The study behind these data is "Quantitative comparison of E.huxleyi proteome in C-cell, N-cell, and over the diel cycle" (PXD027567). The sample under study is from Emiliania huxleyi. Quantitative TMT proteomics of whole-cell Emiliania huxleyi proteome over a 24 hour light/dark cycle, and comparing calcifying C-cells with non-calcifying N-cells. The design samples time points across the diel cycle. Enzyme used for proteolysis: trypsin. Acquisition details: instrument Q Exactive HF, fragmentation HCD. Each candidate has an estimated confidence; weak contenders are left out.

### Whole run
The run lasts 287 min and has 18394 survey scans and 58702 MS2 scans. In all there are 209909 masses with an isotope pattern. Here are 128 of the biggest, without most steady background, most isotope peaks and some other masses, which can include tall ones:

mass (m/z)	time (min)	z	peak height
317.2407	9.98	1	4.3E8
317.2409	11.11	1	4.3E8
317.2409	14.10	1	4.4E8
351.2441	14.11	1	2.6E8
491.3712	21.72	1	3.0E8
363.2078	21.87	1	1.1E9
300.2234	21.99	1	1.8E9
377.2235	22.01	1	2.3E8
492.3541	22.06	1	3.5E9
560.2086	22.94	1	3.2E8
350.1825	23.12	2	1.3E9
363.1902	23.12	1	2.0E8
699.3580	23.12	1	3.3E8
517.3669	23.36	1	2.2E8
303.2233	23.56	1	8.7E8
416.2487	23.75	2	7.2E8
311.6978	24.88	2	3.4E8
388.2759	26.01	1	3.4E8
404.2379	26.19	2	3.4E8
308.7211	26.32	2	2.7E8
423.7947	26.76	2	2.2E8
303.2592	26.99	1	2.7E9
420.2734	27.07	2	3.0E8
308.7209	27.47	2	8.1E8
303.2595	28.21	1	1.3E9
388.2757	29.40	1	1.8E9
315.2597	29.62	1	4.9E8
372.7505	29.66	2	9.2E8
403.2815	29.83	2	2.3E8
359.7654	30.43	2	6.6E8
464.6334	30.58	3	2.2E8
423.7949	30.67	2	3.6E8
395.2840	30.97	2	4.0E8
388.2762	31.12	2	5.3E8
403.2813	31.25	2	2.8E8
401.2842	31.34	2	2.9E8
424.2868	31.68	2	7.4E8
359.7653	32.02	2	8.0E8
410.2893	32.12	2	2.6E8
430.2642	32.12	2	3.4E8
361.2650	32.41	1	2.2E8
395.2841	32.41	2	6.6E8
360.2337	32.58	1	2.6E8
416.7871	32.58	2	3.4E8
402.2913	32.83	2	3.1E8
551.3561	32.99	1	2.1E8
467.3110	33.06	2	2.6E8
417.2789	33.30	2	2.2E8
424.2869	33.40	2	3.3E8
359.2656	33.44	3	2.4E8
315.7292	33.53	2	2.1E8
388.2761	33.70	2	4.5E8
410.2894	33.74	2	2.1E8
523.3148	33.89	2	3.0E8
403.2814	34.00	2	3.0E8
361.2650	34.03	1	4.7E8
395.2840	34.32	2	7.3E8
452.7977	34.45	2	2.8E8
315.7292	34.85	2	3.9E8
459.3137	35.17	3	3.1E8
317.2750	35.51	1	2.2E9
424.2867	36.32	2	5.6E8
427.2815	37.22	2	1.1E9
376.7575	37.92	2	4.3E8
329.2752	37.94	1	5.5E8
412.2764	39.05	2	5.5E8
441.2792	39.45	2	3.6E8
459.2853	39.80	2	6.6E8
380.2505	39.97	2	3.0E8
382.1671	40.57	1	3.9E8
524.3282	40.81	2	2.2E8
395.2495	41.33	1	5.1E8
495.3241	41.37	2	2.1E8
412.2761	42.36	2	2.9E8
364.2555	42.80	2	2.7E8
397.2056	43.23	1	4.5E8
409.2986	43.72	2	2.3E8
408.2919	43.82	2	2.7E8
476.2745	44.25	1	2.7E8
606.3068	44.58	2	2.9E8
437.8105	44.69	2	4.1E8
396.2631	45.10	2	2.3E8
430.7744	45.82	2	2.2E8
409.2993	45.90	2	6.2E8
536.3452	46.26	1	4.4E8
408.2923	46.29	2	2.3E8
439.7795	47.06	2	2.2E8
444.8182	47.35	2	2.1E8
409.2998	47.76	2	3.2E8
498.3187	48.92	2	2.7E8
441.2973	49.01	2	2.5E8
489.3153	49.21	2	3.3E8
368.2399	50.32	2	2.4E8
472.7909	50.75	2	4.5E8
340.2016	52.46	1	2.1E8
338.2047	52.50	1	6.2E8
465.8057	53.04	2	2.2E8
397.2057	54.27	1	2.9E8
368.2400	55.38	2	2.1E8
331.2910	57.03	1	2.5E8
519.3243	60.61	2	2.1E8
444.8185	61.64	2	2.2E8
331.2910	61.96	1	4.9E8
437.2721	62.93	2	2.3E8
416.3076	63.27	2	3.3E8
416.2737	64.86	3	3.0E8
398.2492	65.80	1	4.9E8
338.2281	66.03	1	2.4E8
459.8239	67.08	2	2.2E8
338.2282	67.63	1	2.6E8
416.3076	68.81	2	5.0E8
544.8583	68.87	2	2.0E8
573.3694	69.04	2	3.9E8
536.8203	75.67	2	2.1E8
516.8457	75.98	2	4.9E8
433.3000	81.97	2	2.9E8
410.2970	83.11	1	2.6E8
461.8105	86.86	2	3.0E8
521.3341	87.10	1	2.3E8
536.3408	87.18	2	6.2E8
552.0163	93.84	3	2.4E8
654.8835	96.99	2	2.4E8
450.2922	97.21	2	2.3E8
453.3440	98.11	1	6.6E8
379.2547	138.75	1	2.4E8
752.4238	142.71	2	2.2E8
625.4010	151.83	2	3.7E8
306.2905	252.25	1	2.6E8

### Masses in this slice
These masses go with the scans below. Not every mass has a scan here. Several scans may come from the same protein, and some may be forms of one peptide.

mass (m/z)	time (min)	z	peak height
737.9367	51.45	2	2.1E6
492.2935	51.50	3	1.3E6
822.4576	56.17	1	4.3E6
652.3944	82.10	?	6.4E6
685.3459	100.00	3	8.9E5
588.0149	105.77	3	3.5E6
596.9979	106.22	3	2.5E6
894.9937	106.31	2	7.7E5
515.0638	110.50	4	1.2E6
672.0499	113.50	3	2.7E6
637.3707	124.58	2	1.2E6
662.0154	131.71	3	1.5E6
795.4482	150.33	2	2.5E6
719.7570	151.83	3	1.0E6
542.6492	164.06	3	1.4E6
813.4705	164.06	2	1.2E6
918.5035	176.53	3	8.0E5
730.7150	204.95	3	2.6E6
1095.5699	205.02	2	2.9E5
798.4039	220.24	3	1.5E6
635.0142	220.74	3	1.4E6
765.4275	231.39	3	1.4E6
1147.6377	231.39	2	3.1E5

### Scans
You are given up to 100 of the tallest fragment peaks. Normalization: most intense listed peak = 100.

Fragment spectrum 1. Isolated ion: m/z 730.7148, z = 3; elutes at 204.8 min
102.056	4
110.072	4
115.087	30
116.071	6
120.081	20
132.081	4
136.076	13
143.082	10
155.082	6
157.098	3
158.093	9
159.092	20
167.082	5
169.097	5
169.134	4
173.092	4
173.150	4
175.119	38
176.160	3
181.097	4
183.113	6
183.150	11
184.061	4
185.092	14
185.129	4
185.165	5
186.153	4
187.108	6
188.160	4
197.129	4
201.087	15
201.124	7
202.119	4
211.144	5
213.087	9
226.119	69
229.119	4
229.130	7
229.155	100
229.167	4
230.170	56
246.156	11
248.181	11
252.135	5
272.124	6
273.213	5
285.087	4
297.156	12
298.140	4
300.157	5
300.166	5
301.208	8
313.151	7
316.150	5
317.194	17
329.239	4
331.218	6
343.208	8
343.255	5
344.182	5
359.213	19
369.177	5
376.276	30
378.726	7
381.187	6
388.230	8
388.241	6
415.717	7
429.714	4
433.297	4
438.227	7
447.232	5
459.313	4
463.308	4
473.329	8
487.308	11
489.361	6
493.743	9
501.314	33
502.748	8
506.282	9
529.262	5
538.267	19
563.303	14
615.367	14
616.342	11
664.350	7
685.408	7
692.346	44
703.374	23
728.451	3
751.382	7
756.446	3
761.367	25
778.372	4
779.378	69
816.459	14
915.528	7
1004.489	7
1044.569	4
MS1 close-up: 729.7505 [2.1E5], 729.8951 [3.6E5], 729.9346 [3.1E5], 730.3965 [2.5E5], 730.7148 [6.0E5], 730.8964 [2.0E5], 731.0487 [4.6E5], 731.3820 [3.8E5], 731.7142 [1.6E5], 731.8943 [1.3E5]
Peak annotations: y_1+ +R = 175.12; y_2+ +A = 246.16; y_3+ +A = 317.19; y_4+ +A = 388.23; y_5+ +L = 501.31; y_6+ +D = 616.34; y_7+ +S = 703.37; y_8+ +L = 816.46; y_9+ +V = 915.53; y_10+ +E = 1044.57; b_1+ +[TMT6plex]-E = 359.21; b_2+ +F = 506.28; b_3+ +G = 563.30; b_4+ +E = 692.35; b_5+ +S = 779.38; b_7+ +PQ = 1004.49; y_1-NH3+ = 158.09; y_2-NH3+ = 229.13; y_3-NH3+ = 300.17; b_5-H2O+ = 761.37; a_1+ = 331.22; a_4+ = 664.35; a_5+ = 751.38; int AAE = 272.12; int PQA = 297.16; int LSD-H2O = 298.14; int AEV = 300.16; int SPQ = 313.15; int LSD = 316.15; Imm-E = 102.06; Imm-F = 120.08; tag ion = 230.17
Match: [TMT6plex]-EFGESPQAAEVLSDLAAAR
Match probability: 99%
Could also be: -

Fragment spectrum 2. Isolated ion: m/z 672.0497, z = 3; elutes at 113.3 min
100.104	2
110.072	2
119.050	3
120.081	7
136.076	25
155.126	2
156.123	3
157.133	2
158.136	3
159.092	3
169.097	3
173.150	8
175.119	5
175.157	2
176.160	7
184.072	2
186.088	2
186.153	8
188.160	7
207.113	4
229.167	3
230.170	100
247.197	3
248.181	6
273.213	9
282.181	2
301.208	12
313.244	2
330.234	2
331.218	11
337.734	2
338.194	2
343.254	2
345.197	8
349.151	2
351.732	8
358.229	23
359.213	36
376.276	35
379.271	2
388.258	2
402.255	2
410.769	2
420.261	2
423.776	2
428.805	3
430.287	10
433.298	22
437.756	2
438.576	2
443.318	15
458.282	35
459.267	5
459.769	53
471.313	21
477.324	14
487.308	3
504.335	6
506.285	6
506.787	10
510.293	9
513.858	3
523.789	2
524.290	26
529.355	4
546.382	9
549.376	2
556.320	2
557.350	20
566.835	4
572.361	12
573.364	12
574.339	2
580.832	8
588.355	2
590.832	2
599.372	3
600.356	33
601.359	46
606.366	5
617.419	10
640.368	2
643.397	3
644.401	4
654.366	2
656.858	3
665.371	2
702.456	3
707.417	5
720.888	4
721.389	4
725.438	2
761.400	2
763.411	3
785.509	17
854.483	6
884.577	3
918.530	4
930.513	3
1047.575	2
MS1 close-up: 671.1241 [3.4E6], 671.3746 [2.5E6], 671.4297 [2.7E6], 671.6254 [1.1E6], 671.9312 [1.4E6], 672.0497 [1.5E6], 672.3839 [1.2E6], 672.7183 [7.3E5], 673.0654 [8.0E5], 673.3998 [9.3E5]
Peak annotations: y_1+ +K[TMT6plex] = 376.28; y_2+ +T = 477.32; y_3+ +E = 606.37; y_4+ +T = 707.42; y_5+ +F = 854.48; b_1+ +[TMT6plex]-D = 345.20; b_2+ +K[TMT6plex] = 702.46; b_2++ = 351.73; b_3++ +T = 402.26; b_4+ +D = 918.53; b_4++ = 459.77; b_5+ +E = 1047.58; b_5++ = 524.29; b_6++ +I = 580.83; b_7++ +F = 654.37; y_3-H2O+ = 588.36; int K[TMT6plex]TD = 574.34; Imm-F = 120.08; tag ion = 230.17
Match: [TMT6plex]-DK[TMT6plex]TDEIFTETK[TMT6plex]
Match probability: 99%
Could also be: -

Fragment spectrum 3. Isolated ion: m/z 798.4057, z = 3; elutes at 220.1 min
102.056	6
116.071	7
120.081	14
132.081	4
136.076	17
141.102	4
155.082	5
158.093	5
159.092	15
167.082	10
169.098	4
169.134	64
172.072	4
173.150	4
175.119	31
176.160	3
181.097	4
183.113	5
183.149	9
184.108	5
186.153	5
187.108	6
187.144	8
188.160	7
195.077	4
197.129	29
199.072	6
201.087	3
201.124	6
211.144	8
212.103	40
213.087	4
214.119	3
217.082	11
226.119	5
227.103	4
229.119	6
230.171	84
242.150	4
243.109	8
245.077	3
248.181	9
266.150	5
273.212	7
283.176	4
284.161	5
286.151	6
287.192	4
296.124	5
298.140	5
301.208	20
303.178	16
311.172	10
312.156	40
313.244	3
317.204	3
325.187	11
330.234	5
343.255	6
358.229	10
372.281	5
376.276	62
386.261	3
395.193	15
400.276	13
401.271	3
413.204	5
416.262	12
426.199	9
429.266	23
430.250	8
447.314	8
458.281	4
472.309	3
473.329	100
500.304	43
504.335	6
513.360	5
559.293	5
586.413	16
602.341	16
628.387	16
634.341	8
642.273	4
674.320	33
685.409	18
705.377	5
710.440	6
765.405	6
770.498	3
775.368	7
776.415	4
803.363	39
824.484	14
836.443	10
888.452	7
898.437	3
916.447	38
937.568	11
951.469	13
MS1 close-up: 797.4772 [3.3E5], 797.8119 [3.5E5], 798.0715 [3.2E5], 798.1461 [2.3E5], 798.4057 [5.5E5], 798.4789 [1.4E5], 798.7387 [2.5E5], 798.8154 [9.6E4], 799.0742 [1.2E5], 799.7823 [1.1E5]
Peak annotations: y_1+ +R = 175.12; y_2+ +Q = 303.18; y_3+ +L = 416.26; y_4+ +W = 602.34; y_5+ +Y = 765.41; y_6+ +A = 836.44; y_7+ +D = 951.47; b_1+ +[TMT6plex]-A = 301.21; b_2+ +E = 430.25; b_3+ +E = 559.29; b_4+ +D = 674.32; b_5+ +E = 803.36; b_6+ +L = 916.45; y_1-NH3+ = 158.09; y_2-NH3+ = 286.15; b_6-H2O+ = 898.44; a_1+ = 273.21; a_5+ = 775.37; a_6+ = 888.45; int PVD = 312.16; int PVDT = 413.20; Imm-E = 102.06; Imm-Y = 136.08; Imm-W = 159.09; tag ion = 230.17
Match: [TMT6plex]-AEEDELPVDTIDAYWLQR as its M+1 isotope
Match probability: 99%
Could also be: -

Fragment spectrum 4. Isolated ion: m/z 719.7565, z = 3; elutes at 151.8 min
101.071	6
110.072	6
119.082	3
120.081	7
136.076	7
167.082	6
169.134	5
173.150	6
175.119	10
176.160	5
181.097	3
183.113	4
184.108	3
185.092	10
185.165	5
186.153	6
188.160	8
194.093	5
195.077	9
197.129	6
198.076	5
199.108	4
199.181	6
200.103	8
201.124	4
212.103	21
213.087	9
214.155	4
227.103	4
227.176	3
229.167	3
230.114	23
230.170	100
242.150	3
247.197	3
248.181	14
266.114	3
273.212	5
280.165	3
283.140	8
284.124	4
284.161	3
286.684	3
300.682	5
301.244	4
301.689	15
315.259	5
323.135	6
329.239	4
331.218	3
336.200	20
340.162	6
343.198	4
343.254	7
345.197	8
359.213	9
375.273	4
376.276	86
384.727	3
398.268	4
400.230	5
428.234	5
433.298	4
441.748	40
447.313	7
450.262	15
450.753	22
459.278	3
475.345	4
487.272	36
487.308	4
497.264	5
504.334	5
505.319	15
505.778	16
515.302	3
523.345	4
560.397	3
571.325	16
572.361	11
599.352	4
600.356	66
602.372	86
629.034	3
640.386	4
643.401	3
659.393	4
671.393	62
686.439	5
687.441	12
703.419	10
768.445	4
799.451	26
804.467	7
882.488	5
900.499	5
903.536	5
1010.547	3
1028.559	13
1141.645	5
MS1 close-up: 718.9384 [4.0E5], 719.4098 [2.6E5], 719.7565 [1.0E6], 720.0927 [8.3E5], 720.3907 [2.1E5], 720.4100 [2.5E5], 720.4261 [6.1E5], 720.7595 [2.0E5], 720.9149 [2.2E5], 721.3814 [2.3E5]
Peak annotations: y_1+ +K[TMT6plex] = 376.28; y_2+ +E = 505.32; y_3+ +P = 602.37; y_3++ = 301.69; y_4+ +T = 703.42; y_5+ +T = 804.47; y_6+ +V = 903.54; b_1+ +[TMT6plex]-E = 359.21; b_2+ +Q = 487.27; b_3+ +I = 600.36; b_4+ +A = 671.39; b_5+ +Q = 799.45; b_6+ +T = 900.50; b_7+ +Q = 1028.56; b_8+ +L = 1141.65; y_2-H2O+ = 487.31; b_6-H2O+ = 882.49; b_7-H2O+ = 1010.55; a_1+ = 331.22; a_2+ = 459.28; a_3+ = 572.36; a_4+ = 643.40; int TP-H2O = 181.10; int VT-H2O = 183.11; int TP = 199.11; int LI-CO = 199.18; int AQ = 200.10; int VT = 201.12; int QT-H2O = 212.10; int QI-CO = 214.16; int PE = 227.10; int LI = 227.18; int QT = 230.11; int QI = 242.15; int TQL = 343.20; Imm-Q = 101.07; tag ion = 230.17
Match: [TMT6plex]-EQIAQTQLIVTTPEK[TMT6plex]
Match probability: 99%
Could also be: -

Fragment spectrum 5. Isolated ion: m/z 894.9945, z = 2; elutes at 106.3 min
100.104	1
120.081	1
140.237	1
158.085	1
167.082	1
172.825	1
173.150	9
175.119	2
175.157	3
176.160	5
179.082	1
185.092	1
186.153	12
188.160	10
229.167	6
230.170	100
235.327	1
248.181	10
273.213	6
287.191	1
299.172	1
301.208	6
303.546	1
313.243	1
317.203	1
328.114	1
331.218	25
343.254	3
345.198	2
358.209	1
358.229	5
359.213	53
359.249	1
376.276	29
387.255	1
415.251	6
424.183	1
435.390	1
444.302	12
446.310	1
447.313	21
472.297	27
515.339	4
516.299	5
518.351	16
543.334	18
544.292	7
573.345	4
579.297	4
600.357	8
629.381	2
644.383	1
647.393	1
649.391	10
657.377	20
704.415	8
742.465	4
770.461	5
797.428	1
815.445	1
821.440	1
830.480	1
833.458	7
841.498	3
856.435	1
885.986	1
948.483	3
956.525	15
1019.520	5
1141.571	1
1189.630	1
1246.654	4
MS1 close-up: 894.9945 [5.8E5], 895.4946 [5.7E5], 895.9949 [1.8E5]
Peak annotations: y_1+ +K[TMT6plex] = 376.28; y_2+ +A = 447.31; y_3+ +A = 518.35; y_4+ +E = 647.39; y_5+ +G = 704.42; y_6+ +E = 833.46; y_7+ +D = 948.48; y_8+ +A = 1019.52; y_10+ +GI = 1189.63; y_11+ +G = 1246.65; b_1+ +[TMT6plex]-E = 359.21; b_2+ +L = 472.30; b_3+ +A = 543.33; b_4+ +G = 600.36; b_5+ +G = 657.38; b_6+ +I = 770.46; b_7+ +A = 841.50; b_8+ +D = 956.53; y_1-NH3+ = 359.25; y_4-H2O+ = 629.38; y_6-H2O+ = 815.45; a_1+ = 331.22; a_2+ = 444.30; a_3+ = 515.34; a_6+ = 742.47; precursor-H2O++ = 885.99; int LAGG = 299.17; tag ion = 230.17
Match: [TMT6plex]-ELAGGIADEGEAAK[TMT6plex]
Match probability: 99%
Could also be: -

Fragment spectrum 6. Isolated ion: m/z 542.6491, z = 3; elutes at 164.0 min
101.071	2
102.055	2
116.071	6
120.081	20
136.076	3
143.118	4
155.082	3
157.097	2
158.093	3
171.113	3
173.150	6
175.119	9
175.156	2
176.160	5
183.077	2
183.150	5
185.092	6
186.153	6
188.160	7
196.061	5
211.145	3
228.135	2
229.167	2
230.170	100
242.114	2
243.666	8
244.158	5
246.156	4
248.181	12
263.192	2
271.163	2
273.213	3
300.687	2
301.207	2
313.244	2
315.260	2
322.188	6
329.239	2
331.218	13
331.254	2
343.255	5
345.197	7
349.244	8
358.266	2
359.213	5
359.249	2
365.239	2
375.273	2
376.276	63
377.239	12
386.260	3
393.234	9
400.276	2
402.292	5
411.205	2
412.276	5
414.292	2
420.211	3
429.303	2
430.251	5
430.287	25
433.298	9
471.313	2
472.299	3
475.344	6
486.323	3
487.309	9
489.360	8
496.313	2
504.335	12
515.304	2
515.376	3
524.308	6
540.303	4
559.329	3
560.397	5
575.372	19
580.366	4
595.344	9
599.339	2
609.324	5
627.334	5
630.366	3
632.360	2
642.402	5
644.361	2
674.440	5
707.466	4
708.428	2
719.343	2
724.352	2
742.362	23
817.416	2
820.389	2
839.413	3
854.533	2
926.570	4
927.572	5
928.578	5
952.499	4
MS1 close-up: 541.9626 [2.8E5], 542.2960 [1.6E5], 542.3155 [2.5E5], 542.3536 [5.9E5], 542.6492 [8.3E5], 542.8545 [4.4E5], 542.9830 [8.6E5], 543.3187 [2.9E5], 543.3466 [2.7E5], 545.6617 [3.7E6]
Peak annotations: y_1+ +K[TMT6plex] = 376.28; y_2+ +Q = 504.34; y_3+ +A = 575.37; y_4+ +V = 674.44; b_1+ +[TMT6plex]-Y = 393.23; b_2+ +F = 540.30; b_3+ +S = 627.33; b_4+ +D = 742.36; b_5+ +P = 839.41; b_6+ +L = 952.50; y_1-H2O+ = 358.27; y_1-NH3+ = 359.25; y_2-H2O+ = 486.32; y_2-NH3+ = 487.31; y_2-NH3++ = 244.16; b_3-H2O+ = 609.32; b_4-H2O+ = 724.35; a_1+ = 365.24; a_3+ = 599.34; Imm-Q = 101.07; Imm-F = 120.08; Imm-Y = 136.08; tag ion = 230.17
Match: [TMT6plex]-YFSDPLVAQK[TMT6plex]
Match probability: 99%
Could also be: -

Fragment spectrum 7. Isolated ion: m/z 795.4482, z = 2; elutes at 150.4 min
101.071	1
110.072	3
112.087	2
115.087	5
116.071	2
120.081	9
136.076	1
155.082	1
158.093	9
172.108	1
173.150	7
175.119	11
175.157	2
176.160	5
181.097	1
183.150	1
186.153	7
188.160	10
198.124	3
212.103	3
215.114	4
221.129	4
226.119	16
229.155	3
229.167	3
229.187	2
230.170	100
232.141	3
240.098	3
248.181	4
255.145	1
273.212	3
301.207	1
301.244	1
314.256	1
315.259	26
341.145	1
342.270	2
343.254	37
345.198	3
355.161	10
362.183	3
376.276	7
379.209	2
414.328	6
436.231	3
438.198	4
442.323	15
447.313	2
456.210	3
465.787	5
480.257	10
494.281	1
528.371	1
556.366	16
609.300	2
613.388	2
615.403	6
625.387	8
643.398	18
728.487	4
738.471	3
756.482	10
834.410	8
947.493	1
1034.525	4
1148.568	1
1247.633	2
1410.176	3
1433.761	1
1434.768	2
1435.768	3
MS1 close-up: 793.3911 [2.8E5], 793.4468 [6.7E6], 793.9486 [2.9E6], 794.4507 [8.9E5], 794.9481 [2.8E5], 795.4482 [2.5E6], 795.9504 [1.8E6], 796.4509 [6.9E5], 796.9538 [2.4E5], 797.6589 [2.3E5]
Peak annotations: y_1+ +R = 175.12; y_2+ +G = 232.14; y_3+ +F = 379.21; y_4+ +T = 480.26; y_5+ +E = 609.30; y_7+ +PQ = 834.41; y_8+ +L = 947.49; y_9+ +S = 1034.53; y_10+ +N = 1148.57; y_11+ +V = 1247.63; b_1+ +[TMT6plex]-L = 343.25; b_2+ +V = 442.32; b_3+ +N = 556.37; b_4+ +S = 643.40; b_5+ +L = 756.48; y_1-NH3+ = 158.09; y_2-NH3+ = 215.11; y_3-NH3+ = 362.18; b_4-H2O+ = 625.39; b_5-H2O+ = 738.47; a_1+ = 315.26; a_2+ = 414.33; a_3+ = 528.37; a_4+ = 615.40; a_5+ = 728.49; int PQ-CO = 198.12; int PQ = 226.12; int PQE = 355.16; int PQET = 456.21; Imm-Q = 101.07; Imm-R-NH3 = 112.09; Imm-F = 120.08; tag ion = 230.17
Match: [TMT6plex]-LVNSLPQETFGR
Match probability: 99%
Could also be: -

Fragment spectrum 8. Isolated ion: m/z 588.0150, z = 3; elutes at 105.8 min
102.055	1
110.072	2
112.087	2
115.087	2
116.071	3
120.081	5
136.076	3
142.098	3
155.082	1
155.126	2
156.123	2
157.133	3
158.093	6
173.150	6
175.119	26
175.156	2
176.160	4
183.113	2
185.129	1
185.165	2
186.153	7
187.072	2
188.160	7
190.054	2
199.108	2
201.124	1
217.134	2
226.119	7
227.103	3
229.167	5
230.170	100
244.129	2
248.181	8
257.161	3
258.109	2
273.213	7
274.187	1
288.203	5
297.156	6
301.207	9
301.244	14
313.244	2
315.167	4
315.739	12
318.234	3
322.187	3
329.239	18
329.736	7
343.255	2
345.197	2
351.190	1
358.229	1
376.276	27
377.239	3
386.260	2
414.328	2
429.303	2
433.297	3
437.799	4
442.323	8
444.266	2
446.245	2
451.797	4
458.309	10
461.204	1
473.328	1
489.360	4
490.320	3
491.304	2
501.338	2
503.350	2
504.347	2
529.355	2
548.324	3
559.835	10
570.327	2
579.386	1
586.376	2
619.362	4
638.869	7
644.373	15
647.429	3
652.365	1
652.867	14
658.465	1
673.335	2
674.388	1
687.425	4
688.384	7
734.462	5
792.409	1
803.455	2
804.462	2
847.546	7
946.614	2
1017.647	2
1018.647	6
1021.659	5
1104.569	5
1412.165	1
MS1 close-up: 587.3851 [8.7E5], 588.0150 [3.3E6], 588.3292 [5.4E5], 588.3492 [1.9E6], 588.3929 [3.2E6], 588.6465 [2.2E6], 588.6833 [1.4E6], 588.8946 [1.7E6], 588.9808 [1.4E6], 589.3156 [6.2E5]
Peak annotations: y_1+ +R = 175.12; y_2+ +V = 274.19; y_4+ +AL = 458.31; y_6+ +GE = 644.37; y_10+ = 1104.57; b_1+ +[TMT6plex]-A = 301.21; b_2+ +K[TMT6plex] = 658.47; b_2++ = 329.74; b_4++ +PF = 451.80; b_6++ +TD = 559.84; b_8++ +GE = 652.87; b_9++ +A = 688.38; y_1-NH3+ = 158.09; y_2-NH3+ = 257.16; y_5-NH3+ = 570.33; a_1+ = 273.21; int GEA = 258.11; int PFTD = 461.20; Imm-E = 102.06; Imm-R-NH3 = 112.09; Imm-F = 120.08; tag ion = 230.17
Match: [TMT6plex]-AK[TMT6plex]PFTDGEALVR
Match probability: 99%
Could also be: -

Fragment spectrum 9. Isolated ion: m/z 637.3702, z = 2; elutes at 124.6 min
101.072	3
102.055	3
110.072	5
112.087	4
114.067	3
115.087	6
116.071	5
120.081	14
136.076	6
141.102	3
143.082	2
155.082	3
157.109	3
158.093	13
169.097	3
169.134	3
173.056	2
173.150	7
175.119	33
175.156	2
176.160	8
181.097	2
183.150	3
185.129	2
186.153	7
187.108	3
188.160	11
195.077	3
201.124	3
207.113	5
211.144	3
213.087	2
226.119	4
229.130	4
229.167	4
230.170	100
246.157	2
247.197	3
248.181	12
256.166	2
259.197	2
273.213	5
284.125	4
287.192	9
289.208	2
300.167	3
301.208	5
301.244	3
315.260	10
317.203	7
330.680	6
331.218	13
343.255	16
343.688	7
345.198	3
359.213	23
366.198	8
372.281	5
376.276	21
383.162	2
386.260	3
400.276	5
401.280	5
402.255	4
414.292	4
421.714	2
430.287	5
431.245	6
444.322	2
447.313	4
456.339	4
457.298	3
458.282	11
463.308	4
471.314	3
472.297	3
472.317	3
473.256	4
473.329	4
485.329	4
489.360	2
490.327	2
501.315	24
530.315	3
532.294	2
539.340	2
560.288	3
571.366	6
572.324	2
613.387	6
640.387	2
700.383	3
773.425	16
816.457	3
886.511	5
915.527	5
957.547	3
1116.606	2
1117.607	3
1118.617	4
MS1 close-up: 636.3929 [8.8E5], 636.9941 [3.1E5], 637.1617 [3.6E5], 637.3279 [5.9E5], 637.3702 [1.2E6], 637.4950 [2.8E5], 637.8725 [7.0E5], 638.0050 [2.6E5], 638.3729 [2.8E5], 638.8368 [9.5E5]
Relative to scan 1, this peptide measures about 916.40 Da lighter. Shared peaks include scan 1's b_1+, y_1+, y_2+, y_5+, y_8+ and y_9+.
Peak annotations: y_1+ +R = 175.12; y_2+ +A = 246.16; y_5+ +LAA = 501.32; y_8+ +LSD = 816.46; y_9+ +V = 915.53; b_1+ +[TMT6plex]-E = 359.21; b_2+ +V = 458.28; b_3+ +L = 571.37; b_5+ +SD = 773.43; b_6+ +L = 886.51; b_7+ +A = 957.55; y_1-H2O+ = 157.11; y_1-NH3+ = 158.09; y_2-NH3+ = 229.13; y_3-NH3+ = 300.17; b_4-H2O+ = 640.39; a_1+ = 331.22; a_2+ = 430.29; int LAA = 256.17; Imm-E = 102.06; Imm-R-NH3 = 112.09; tag ion = 230.17
Match: [TMT6plex]-EVLSDLAAAR
Match probability: 99%
Could also be: -

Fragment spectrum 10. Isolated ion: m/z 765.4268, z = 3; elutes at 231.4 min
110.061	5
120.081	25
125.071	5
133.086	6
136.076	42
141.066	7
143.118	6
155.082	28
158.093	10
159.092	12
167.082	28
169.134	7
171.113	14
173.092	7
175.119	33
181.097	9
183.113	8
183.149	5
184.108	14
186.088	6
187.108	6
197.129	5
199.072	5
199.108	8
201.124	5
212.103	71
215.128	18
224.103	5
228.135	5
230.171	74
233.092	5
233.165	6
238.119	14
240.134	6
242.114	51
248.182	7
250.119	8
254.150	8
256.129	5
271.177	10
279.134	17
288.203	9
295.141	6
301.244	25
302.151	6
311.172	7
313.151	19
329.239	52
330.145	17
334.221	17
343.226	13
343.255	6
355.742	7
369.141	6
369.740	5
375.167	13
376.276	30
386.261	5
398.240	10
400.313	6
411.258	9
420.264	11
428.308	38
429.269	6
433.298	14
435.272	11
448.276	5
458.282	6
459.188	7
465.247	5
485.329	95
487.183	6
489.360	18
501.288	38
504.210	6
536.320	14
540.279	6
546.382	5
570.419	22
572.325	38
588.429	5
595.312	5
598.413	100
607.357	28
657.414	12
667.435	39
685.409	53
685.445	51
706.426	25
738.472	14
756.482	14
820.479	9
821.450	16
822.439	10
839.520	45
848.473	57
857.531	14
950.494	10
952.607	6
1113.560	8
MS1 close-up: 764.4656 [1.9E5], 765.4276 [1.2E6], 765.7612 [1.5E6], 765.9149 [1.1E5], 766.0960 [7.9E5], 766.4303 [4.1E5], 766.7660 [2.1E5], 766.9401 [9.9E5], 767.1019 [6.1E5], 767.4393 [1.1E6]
Peak annotations: y_1+ +R = 175.12; y_2+ +L = 288.20; y_3+ +F = 435.27; y_4+ +T = 536.32; y_5+ +A = 607.36; y_6+ +V = 706.43; y_7+ +D = 821.45; y_8+ +E = 950.49; y_9+ +Y = 1113.56; b_1+ +[TMT6plex]-V = 329.24; b_2+ +V = 428.31; b_3+ +G = 485.33; b_4+ +L = 598.41; b_5+ +S = 685.45; b_6+ +A = 756.48; b_7+ +T = 857.53; y_1-NH3+ = 158.09; y_2-NH3+ = 271.18; b_5-H2O+ = 667.44; b_6-H2O+ = 738.47; b_7-H2O+ = 839.52; b_8-H2O+ = 952.61; a_1+ = 301.24; a_2+ = 400.31; a_4+ = 570.42; int GL-CO = 143.12; int AT-H2O = 155.08; int GL = 171.11; int AT = 173.09; int LS-H2O = 183.11; int PN-CO = 184.11; int LS = 201.12; int PN = 212.10; int PNY = 375.17; int PNYE = 504.21; Imm-F = 120.08; Imm-Y = 136.08; tag ion = 230.17
Match: [TMT6plex]-VVGLSATLPNYEDVATFLR
Match probability: 99%
Could also be: -

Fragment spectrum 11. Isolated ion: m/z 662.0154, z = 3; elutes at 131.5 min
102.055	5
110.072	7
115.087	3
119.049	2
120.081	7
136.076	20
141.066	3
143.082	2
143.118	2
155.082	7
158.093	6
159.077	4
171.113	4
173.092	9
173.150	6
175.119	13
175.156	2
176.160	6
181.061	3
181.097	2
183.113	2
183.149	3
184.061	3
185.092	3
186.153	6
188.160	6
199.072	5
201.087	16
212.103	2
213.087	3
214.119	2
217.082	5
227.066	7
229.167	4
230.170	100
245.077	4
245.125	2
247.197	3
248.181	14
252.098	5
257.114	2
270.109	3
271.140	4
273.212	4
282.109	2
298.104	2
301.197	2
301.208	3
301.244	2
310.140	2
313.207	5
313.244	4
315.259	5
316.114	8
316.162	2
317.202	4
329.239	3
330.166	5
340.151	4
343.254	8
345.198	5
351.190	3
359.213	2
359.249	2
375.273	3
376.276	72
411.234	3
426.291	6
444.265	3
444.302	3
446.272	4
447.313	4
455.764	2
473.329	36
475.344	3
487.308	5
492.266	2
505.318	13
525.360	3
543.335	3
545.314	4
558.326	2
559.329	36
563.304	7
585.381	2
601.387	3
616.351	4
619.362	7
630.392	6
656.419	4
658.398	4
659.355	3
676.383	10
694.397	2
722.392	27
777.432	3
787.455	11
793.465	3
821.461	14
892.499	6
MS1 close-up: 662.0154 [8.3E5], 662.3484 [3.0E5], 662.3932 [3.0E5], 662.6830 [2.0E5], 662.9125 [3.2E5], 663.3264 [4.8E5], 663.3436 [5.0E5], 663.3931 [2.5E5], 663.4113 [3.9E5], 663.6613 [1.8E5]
Peak annotations: y_1+ +K[TMT6plex] = 376.28; y_2+ +E = 505.32; y_3+ +N = 619.36; y_4+ +G = 676.38; y_5+ +T = 777.43; b_1+ +[TMT6plex]-I = 343.25; b_2+ +T = 444.30; b_3+ +D = 559.33; b_4+ +Y = 722.39; b_5+ +V = 821.46; b_6+ +A = 892.50; y_1-NH3+ = 359.25; y_2-H2O+ = 487.31; y_4-NH3+ = 659.36; b_2-H2O+ = 426.29; a_1+ = 315.26; a_4+ = 694.40; a_5+ = 793.47; int AED-H2O = 298.10; int AED = 316.11; Imm-E = 102.06; Imm-Y = 136.08; tag ion = 230.17
Match: [TMT6plex]-ITDYVAEDATGNEK[TMT6plex]
Match probability: 99%
Could also be: -

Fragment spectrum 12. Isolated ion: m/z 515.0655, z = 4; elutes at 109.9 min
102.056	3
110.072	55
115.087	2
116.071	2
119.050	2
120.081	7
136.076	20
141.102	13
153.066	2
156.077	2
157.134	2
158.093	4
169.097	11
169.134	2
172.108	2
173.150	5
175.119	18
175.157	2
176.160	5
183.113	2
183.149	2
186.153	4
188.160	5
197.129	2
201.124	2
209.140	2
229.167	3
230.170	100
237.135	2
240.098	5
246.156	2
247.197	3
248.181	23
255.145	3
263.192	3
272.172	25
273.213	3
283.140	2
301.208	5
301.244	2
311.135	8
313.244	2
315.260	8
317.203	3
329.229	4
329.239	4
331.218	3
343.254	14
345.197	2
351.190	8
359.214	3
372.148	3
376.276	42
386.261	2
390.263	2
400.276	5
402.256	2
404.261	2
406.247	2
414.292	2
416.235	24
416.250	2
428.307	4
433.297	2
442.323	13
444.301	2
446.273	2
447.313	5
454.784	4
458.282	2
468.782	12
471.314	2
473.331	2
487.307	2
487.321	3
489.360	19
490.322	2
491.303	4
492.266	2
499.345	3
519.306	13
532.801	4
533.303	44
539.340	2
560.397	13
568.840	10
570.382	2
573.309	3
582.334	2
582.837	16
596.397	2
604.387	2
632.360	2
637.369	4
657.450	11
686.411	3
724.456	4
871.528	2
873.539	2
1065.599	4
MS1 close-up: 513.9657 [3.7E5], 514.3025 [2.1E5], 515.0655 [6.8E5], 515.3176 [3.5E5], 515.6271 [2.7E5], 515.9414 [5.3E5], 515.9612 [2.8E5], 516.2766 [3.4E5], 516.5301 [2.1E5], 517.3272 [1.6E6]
Peak annotations: y_1+ +K[TMT6plex] = 376.28; y_2+ +L = 489.36; y_3+ +A = 560.40; y_4+ +P = 657.45; y_4++ = 329.23; b_3++ +[TMT6plex]-K[TMT6plex]GY = 404.26; b_4++ +E = 468.78; b_5+ +E = 1065.60; b_5++ = 533.30; b_6++ +V = 582.84; Imm-E = 102.06; Imm-H = 110.07; Imm-Y = 136.08; tag ion = 230.17
Match: [TMT6plex]-K[TMT6plex]GYEEVHVPALK[TMT6plex]
Match probability: 99%
Could also be: -

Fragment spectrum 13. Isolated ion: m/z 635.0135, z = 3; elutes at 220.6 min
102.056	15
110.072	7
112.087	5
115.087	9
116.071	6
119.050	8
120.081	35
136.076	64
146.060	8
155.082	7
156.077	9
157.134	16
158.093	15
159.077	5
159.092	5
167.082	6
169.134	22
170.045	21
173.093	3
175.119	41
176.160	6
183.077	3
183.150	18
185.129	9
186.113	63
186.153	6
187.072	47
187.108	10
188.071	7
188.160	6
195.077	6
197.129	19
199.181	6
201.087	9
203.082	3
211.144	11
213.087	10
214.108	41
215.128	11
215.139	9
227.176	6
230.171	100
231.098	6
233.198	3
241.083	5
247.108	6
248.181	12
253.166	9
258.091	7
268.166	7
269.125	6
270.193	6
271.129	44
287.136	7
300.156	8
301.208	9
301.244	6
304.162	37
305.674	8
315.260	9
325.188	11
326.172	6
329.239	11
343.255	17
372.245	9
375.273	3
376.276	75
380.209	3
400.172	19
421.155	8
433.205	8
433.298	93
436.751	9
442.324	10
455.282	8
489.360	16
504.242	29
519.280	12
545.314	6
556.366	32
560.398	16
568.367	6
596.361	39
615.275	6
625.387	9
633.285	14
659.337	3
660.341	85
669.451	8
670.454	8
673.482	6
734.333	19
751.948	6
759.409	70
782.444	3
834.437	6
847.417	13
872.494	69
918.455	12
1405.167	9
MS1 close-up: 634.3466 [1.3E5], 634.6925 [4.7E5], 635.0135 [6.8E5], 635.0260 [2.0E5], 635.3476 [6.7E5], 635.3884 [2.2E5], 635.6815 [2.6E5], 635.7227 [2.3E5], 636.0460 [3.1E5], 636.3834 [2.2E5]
Peak annotations: y_1+ +R = 175.12; y_2+ +E = 304.16; y_3+ +E = 433.21; y_4+ +A = 504.24; y_5+ +E = 633.29; y_6+ +T = 734.33; y_7+ +L = 847.42; y_8+ +A = 918.46; b_1+ +[TMT6plex]-V = 329.24; b_3+ +SE = 545.31; b_4+ +D = 660.34; b_5+ +V = 759.41; b_6+ +L = 872.49; y_1-NH3+ = 158.09; y_2-NH3+ = 287.14; y_5-H2O+ = 615.28; a_1+ = 301.24; Imm-E = 102.06; Imm-R-NH3 = 112.09; tag ion = 230.17
Match: [TMT6plex]-VSEDVLLALTEAEER
Match probability: 99%
Could also be: -

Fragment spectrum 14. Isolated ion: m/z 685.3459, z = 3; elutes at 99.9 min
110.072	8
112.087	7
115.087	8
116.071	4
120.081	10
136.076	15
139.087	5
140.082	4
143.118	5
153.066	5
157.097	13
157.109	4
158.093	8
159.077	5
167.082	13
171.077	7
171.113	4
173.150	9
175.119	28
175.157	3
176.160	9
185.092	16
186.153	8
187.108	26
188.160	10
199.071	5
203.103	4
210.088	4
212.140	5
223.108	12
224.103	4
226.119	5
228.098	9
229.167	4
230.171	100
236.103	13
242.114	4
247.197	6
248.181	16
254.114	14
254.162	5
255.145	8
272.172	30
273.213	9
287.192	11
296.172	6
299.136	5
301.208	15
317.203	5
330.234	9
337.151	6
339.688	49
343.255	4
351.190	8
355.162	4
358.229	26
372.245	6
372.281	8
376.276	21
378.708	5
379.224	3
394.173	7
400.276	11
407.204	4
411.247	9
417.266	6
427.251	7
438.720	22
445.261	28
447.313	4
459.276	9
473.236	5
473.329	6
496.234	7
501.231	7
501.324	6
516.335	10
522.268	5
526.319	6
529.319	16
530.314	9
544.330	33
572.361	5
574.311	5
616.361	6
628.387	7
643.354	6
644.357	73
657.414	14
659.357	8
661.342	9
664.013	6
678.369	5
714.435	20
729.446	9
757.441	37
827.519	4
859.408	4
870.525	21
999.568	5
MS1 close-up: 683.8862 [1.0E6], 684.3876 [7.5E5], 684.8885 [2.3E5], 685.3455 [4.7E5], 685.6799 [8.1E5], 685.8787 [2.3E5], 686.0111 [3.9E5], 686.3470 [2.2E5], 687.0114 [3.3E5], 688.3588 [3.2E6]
Peak annotations: y_1+ +R = 175.12; y_2+ +P = 272.17; y_4++ +YR = 296.17; y_5+ +S = 678.37; y_5++ = 339.69; b_1+ +[TMT6plex]-Q = 358.23; b_2+ +S = 445.26; b_3+ +V = 544.33; b_4+ +L = 657.41; b_5+ +G = 714.44; b_6+ +L = 827.52; b_8+ +GD = 999.57; y_1-H2O+ = 157.11; y_1-NH3+ = 158.09; y_2-H2O+ = 254.16; y_2-NH3+ = 255.15; y_3-NH3+ = 411.25; y_4-NH3+ = 574.31; y_5-NH3+ = 661.34; b_2-H2O+ = 427.25; b_3-H2O+ = 526.32; a_1+ = 330.23; a_2+ = 417.27; a_3+ = 516.34; precursor-CH4SO+++ = 664.01; int SYR = 407.20; Imm-R-NH3 = 112.09; Imm-Y = 136.08; tag ion = 230.17
Match: [TMT6plex]-QSVLGLGDDM[Oxidation]DSYRPR
Match probability: 99%
Could also be: -

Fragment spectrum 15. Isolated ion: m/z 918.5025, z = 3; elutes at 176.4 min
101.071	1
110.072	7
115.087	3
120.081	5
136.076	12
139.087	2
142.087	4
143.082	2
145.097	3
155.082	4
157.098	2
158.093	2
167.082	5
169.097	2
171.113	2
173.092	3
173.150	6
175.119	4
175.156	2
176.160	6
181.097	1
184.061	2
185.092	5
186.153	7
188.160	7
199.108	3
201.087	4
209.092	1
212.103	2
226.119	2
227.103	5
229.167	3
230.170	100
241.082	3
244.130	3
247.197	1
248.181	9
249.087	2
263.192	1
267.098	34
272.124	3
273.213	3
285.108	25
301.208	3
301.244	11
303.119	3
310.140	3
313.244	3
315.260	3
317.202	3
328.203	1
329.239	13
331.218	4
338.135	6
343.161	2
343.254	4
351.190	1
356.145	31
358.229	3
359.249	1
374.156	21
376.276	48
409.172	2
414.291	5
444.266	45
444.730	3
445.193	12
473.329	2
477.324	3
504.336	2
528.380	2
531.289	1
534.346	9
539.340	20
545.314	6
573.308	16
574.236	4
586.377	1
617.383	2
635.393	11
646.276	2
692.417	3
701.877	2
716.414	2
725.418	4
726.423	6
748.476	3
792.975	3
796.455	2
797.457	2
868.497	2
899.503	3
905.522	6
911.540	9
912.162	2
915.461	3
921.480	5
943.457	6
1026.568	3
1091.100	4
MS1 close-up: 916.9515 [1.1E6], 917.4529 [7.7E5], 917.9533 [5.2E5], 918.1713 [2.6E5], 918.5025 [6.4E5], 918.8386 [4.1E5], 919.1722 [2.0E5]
Peak annotations: y_1+ +K[TMT6plex] = 376.28; y_2+ +T = 477.32; y_3+ +G = 534.35; y_4+ +T = 635.39; y_5+ +L = 748.48; y_6+ +Y = 911.54; y_7+ +D = 1026.57; y_8++ +K[TMT6plex] = 692.42; y_12++ = 905.52; b_1+ +[TMT6plex]-V = 329.24; b_2+ +D = 444.27; b_3+ +E = 573.31; b_7+ = 943.46; b_13++ = 921.48; y_1-NH3+ = 359.25; y_4-H2O+ = 617.38; a_1+ = 301.24; a_3+ = 545.31; a_7+ = 915.46; precursor-H2O+++ = 912.16; int EPE-H2O = 338.14; int EPE = 356.15; int LK[TMT6plex]D = 586.38; int PESLK[TMT6plex]D = 899.50; Imm-Y = 136.08; tag ion = 230.17
Match: [TMT6plex]-VDEPSGEPESLK[TMT6plex]DYLTGTK[TMT6plex] as its M+1 isotope
Match probability: 99%
Could also be: -

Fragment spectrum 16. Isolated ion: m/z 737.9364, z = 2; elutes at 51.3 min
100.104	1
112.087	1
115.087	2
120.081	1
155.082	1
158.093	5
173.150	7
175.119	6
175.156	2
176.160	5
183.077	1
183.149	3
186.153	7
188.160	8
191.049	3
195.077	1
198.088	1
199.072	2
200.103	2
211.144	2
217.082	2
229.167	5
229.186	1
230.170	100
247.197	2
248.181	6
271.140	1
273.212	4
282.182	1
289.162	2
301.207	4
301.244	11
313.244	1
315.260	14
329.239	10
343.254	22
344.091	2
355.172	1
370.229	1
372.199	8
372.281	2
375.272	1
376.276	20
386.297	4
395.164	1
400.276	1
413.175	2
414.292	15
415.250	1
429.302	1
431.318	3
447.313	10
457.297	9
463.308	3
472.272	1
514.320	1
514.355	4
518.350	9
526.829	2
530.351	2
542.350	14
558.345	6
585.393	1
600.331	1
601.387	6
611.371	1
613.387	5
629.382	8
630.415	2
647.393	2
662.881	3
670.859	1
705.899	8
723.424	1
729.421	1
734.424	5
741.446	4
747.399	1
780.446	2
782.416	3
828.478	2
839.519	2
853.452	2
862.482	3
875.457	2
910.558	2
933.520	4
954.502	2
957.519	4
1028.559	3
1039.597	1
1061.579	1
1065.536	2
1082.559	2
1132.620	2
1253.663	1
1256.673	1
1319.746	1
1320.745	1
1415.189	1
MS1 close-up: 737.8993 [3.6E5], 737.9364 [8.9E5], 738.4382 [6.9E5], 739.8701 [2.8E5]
Peak annotations: y_1+ +K[TMT6plex] = 376.28; y_2+ +A = 447.31; y_3+ +A = 518.35; y_4+ +E = 647.39; y_5+ +S = 734.42; y_6+ +Q = 862.48; y_7+ +A = 933.52; y_8+ +Q = 1061.58; y_9+ +A = 1132.62; b_1+ +[TMT6plex]-L = 343.25; b_2+ +A = 414.29; b_3+ +Q = 542.35; b_4+ +A = 613.39; b_5+ +Q = 741.45; b_6+ +S = 828.48; b_7+ +E = 957.52; b_8+ +A = 1028.56; y_2-H2O+ = 429.30; y_4-H2O+ = 629.38; b_9-NH3+ = 1082.56; a_1+ = 315.26; a_2+ = 386.30; a_3+ = 514.36; a_4+ = 585.39; precursor-NH3++ = 729.42; int AQA = 271.14; tag ion = 230.17
Match: [TMT6plex]-LAQAQSEAAK[TMT6plex]
Match probability: 99%
Could also be: -

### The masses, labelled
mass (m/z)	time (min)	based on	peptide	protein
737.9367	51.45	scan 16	[TMT6plex]-LAQAQSEAAK[TMT6plex]	RNA helicase (A0A7S3WXA2)
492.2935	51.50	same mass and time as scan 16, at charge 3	[TMT6plex]-LAQAQSEAAK[TMT6plex]	RNA helicase (A0A7S3WXA2)
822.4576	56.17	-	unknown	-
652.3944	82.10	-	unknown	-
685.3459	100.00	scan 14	[TMT6plex]-QSVLGLGDDM[Oxidation]DSYRPR	RNA helicase (A0A7S3WXA2)
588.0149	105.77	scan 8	[TMT6plex]-AK[TMT6plex]PFTDGEALVR	RNA helicase (A0A7S3WXA2)
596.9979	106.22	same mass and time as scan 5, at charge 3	[TMT6plex]-ELAGGIADEGEAAK[TMT6plex]	RNA helicase (A0A7S3WXA2)
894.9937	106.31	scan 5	[TMT6plex]-ELAGGIADEGEAAK[TMT6plex]	RNA helicase (A0A7S3WXA2)
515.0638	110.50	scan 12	[TMT6plex]-K[TMT6plex]GYEEVHVPALK[TMT6plex]	RNA helicase (A0A7S3WXA2)
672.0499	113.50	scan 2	[TMT6plex]-DK[TMT6plex]TDEIFTETK[TMT6plex]	RNA helicase (A0A7S3WXA2)
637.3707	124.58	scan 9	[TMT6plex]-EVLSDLAAAR	RNA helicase (A0A7S3WXA2)
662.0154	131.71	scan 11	[TMT6plex]-ITDYVAEDATGNEK[TMT6plex]	RNA helicase (A0A7S3WXA2)
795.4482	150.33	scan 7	[TMT6plex]-LVNSLPQETFGR	RNA helicase (A0A7S3WXA2)
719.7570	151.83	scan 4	[TMT6plex]-EQIAQTQLIVTTPEK[TMT6plex]	RNA helicase (A0A7S3WXA2)
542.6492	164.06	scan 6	[TMT6plex]-YFSDPLVAQK[TMT6plex]	RNA helicase (A0A7S3WXA2)
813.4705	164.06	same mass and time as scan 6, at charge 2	[TMT6plex]-YFSDPLVAQK[TMT6plex]	RNA helicase (A0A7S3WXA2)
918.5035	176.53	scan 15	[TMT6plex]-VDEPSGEPESLK[TMT6plex]DYLTGTK[TMT6plex] as its M+1 isotope	RNA helicase (A0A7S3WXA2)
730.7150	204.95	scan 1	[TMT6plex]-EFGESPQAAEVLSDLAAAR	RNA helicase (A0A7S3WXA2)
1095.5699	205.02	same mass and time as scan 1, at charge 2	[TMT6plex]-EFGESPQAAEVLSDLAAAR	RNA helicase (A0A7S3WXA2)
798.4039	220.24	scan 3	[TMT6plex]-AEEDELPVDTIDAYWLQR as its M+1 isotope	RNA helicase (A0A7S3WXA2)
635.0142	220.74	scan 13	[TMT6plex]-VSEDVLLALTEAEER	RNA helicase (A0A7S3WXA2)
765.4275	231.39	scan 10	[TMT6plex]-VVGLSATLPNYEDVATFLR	RNA helicase (A0A7S3WXA2)
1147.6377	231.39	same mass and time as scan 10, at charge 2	[TMT6plex]-VVGLSATLPNYEDVATFLR	RNA helicase (A0A7S3WXA2)

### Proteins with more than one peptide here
- Scans 1, 2, 3, 4, 5, 6, 7, 8, 9, 10, 11, 12, 13, 14, 15 and 16: 16 peptides of RNA helicase (EHUX00137_LOCUS38351, A0A7S3WXA2). These scans cover residues 52-70, 108-123, 178-189, 197-210, 263-294, 299-323, 357-366, 372-401, 479-502, 617-631 and 687-705 of its 2192 residues.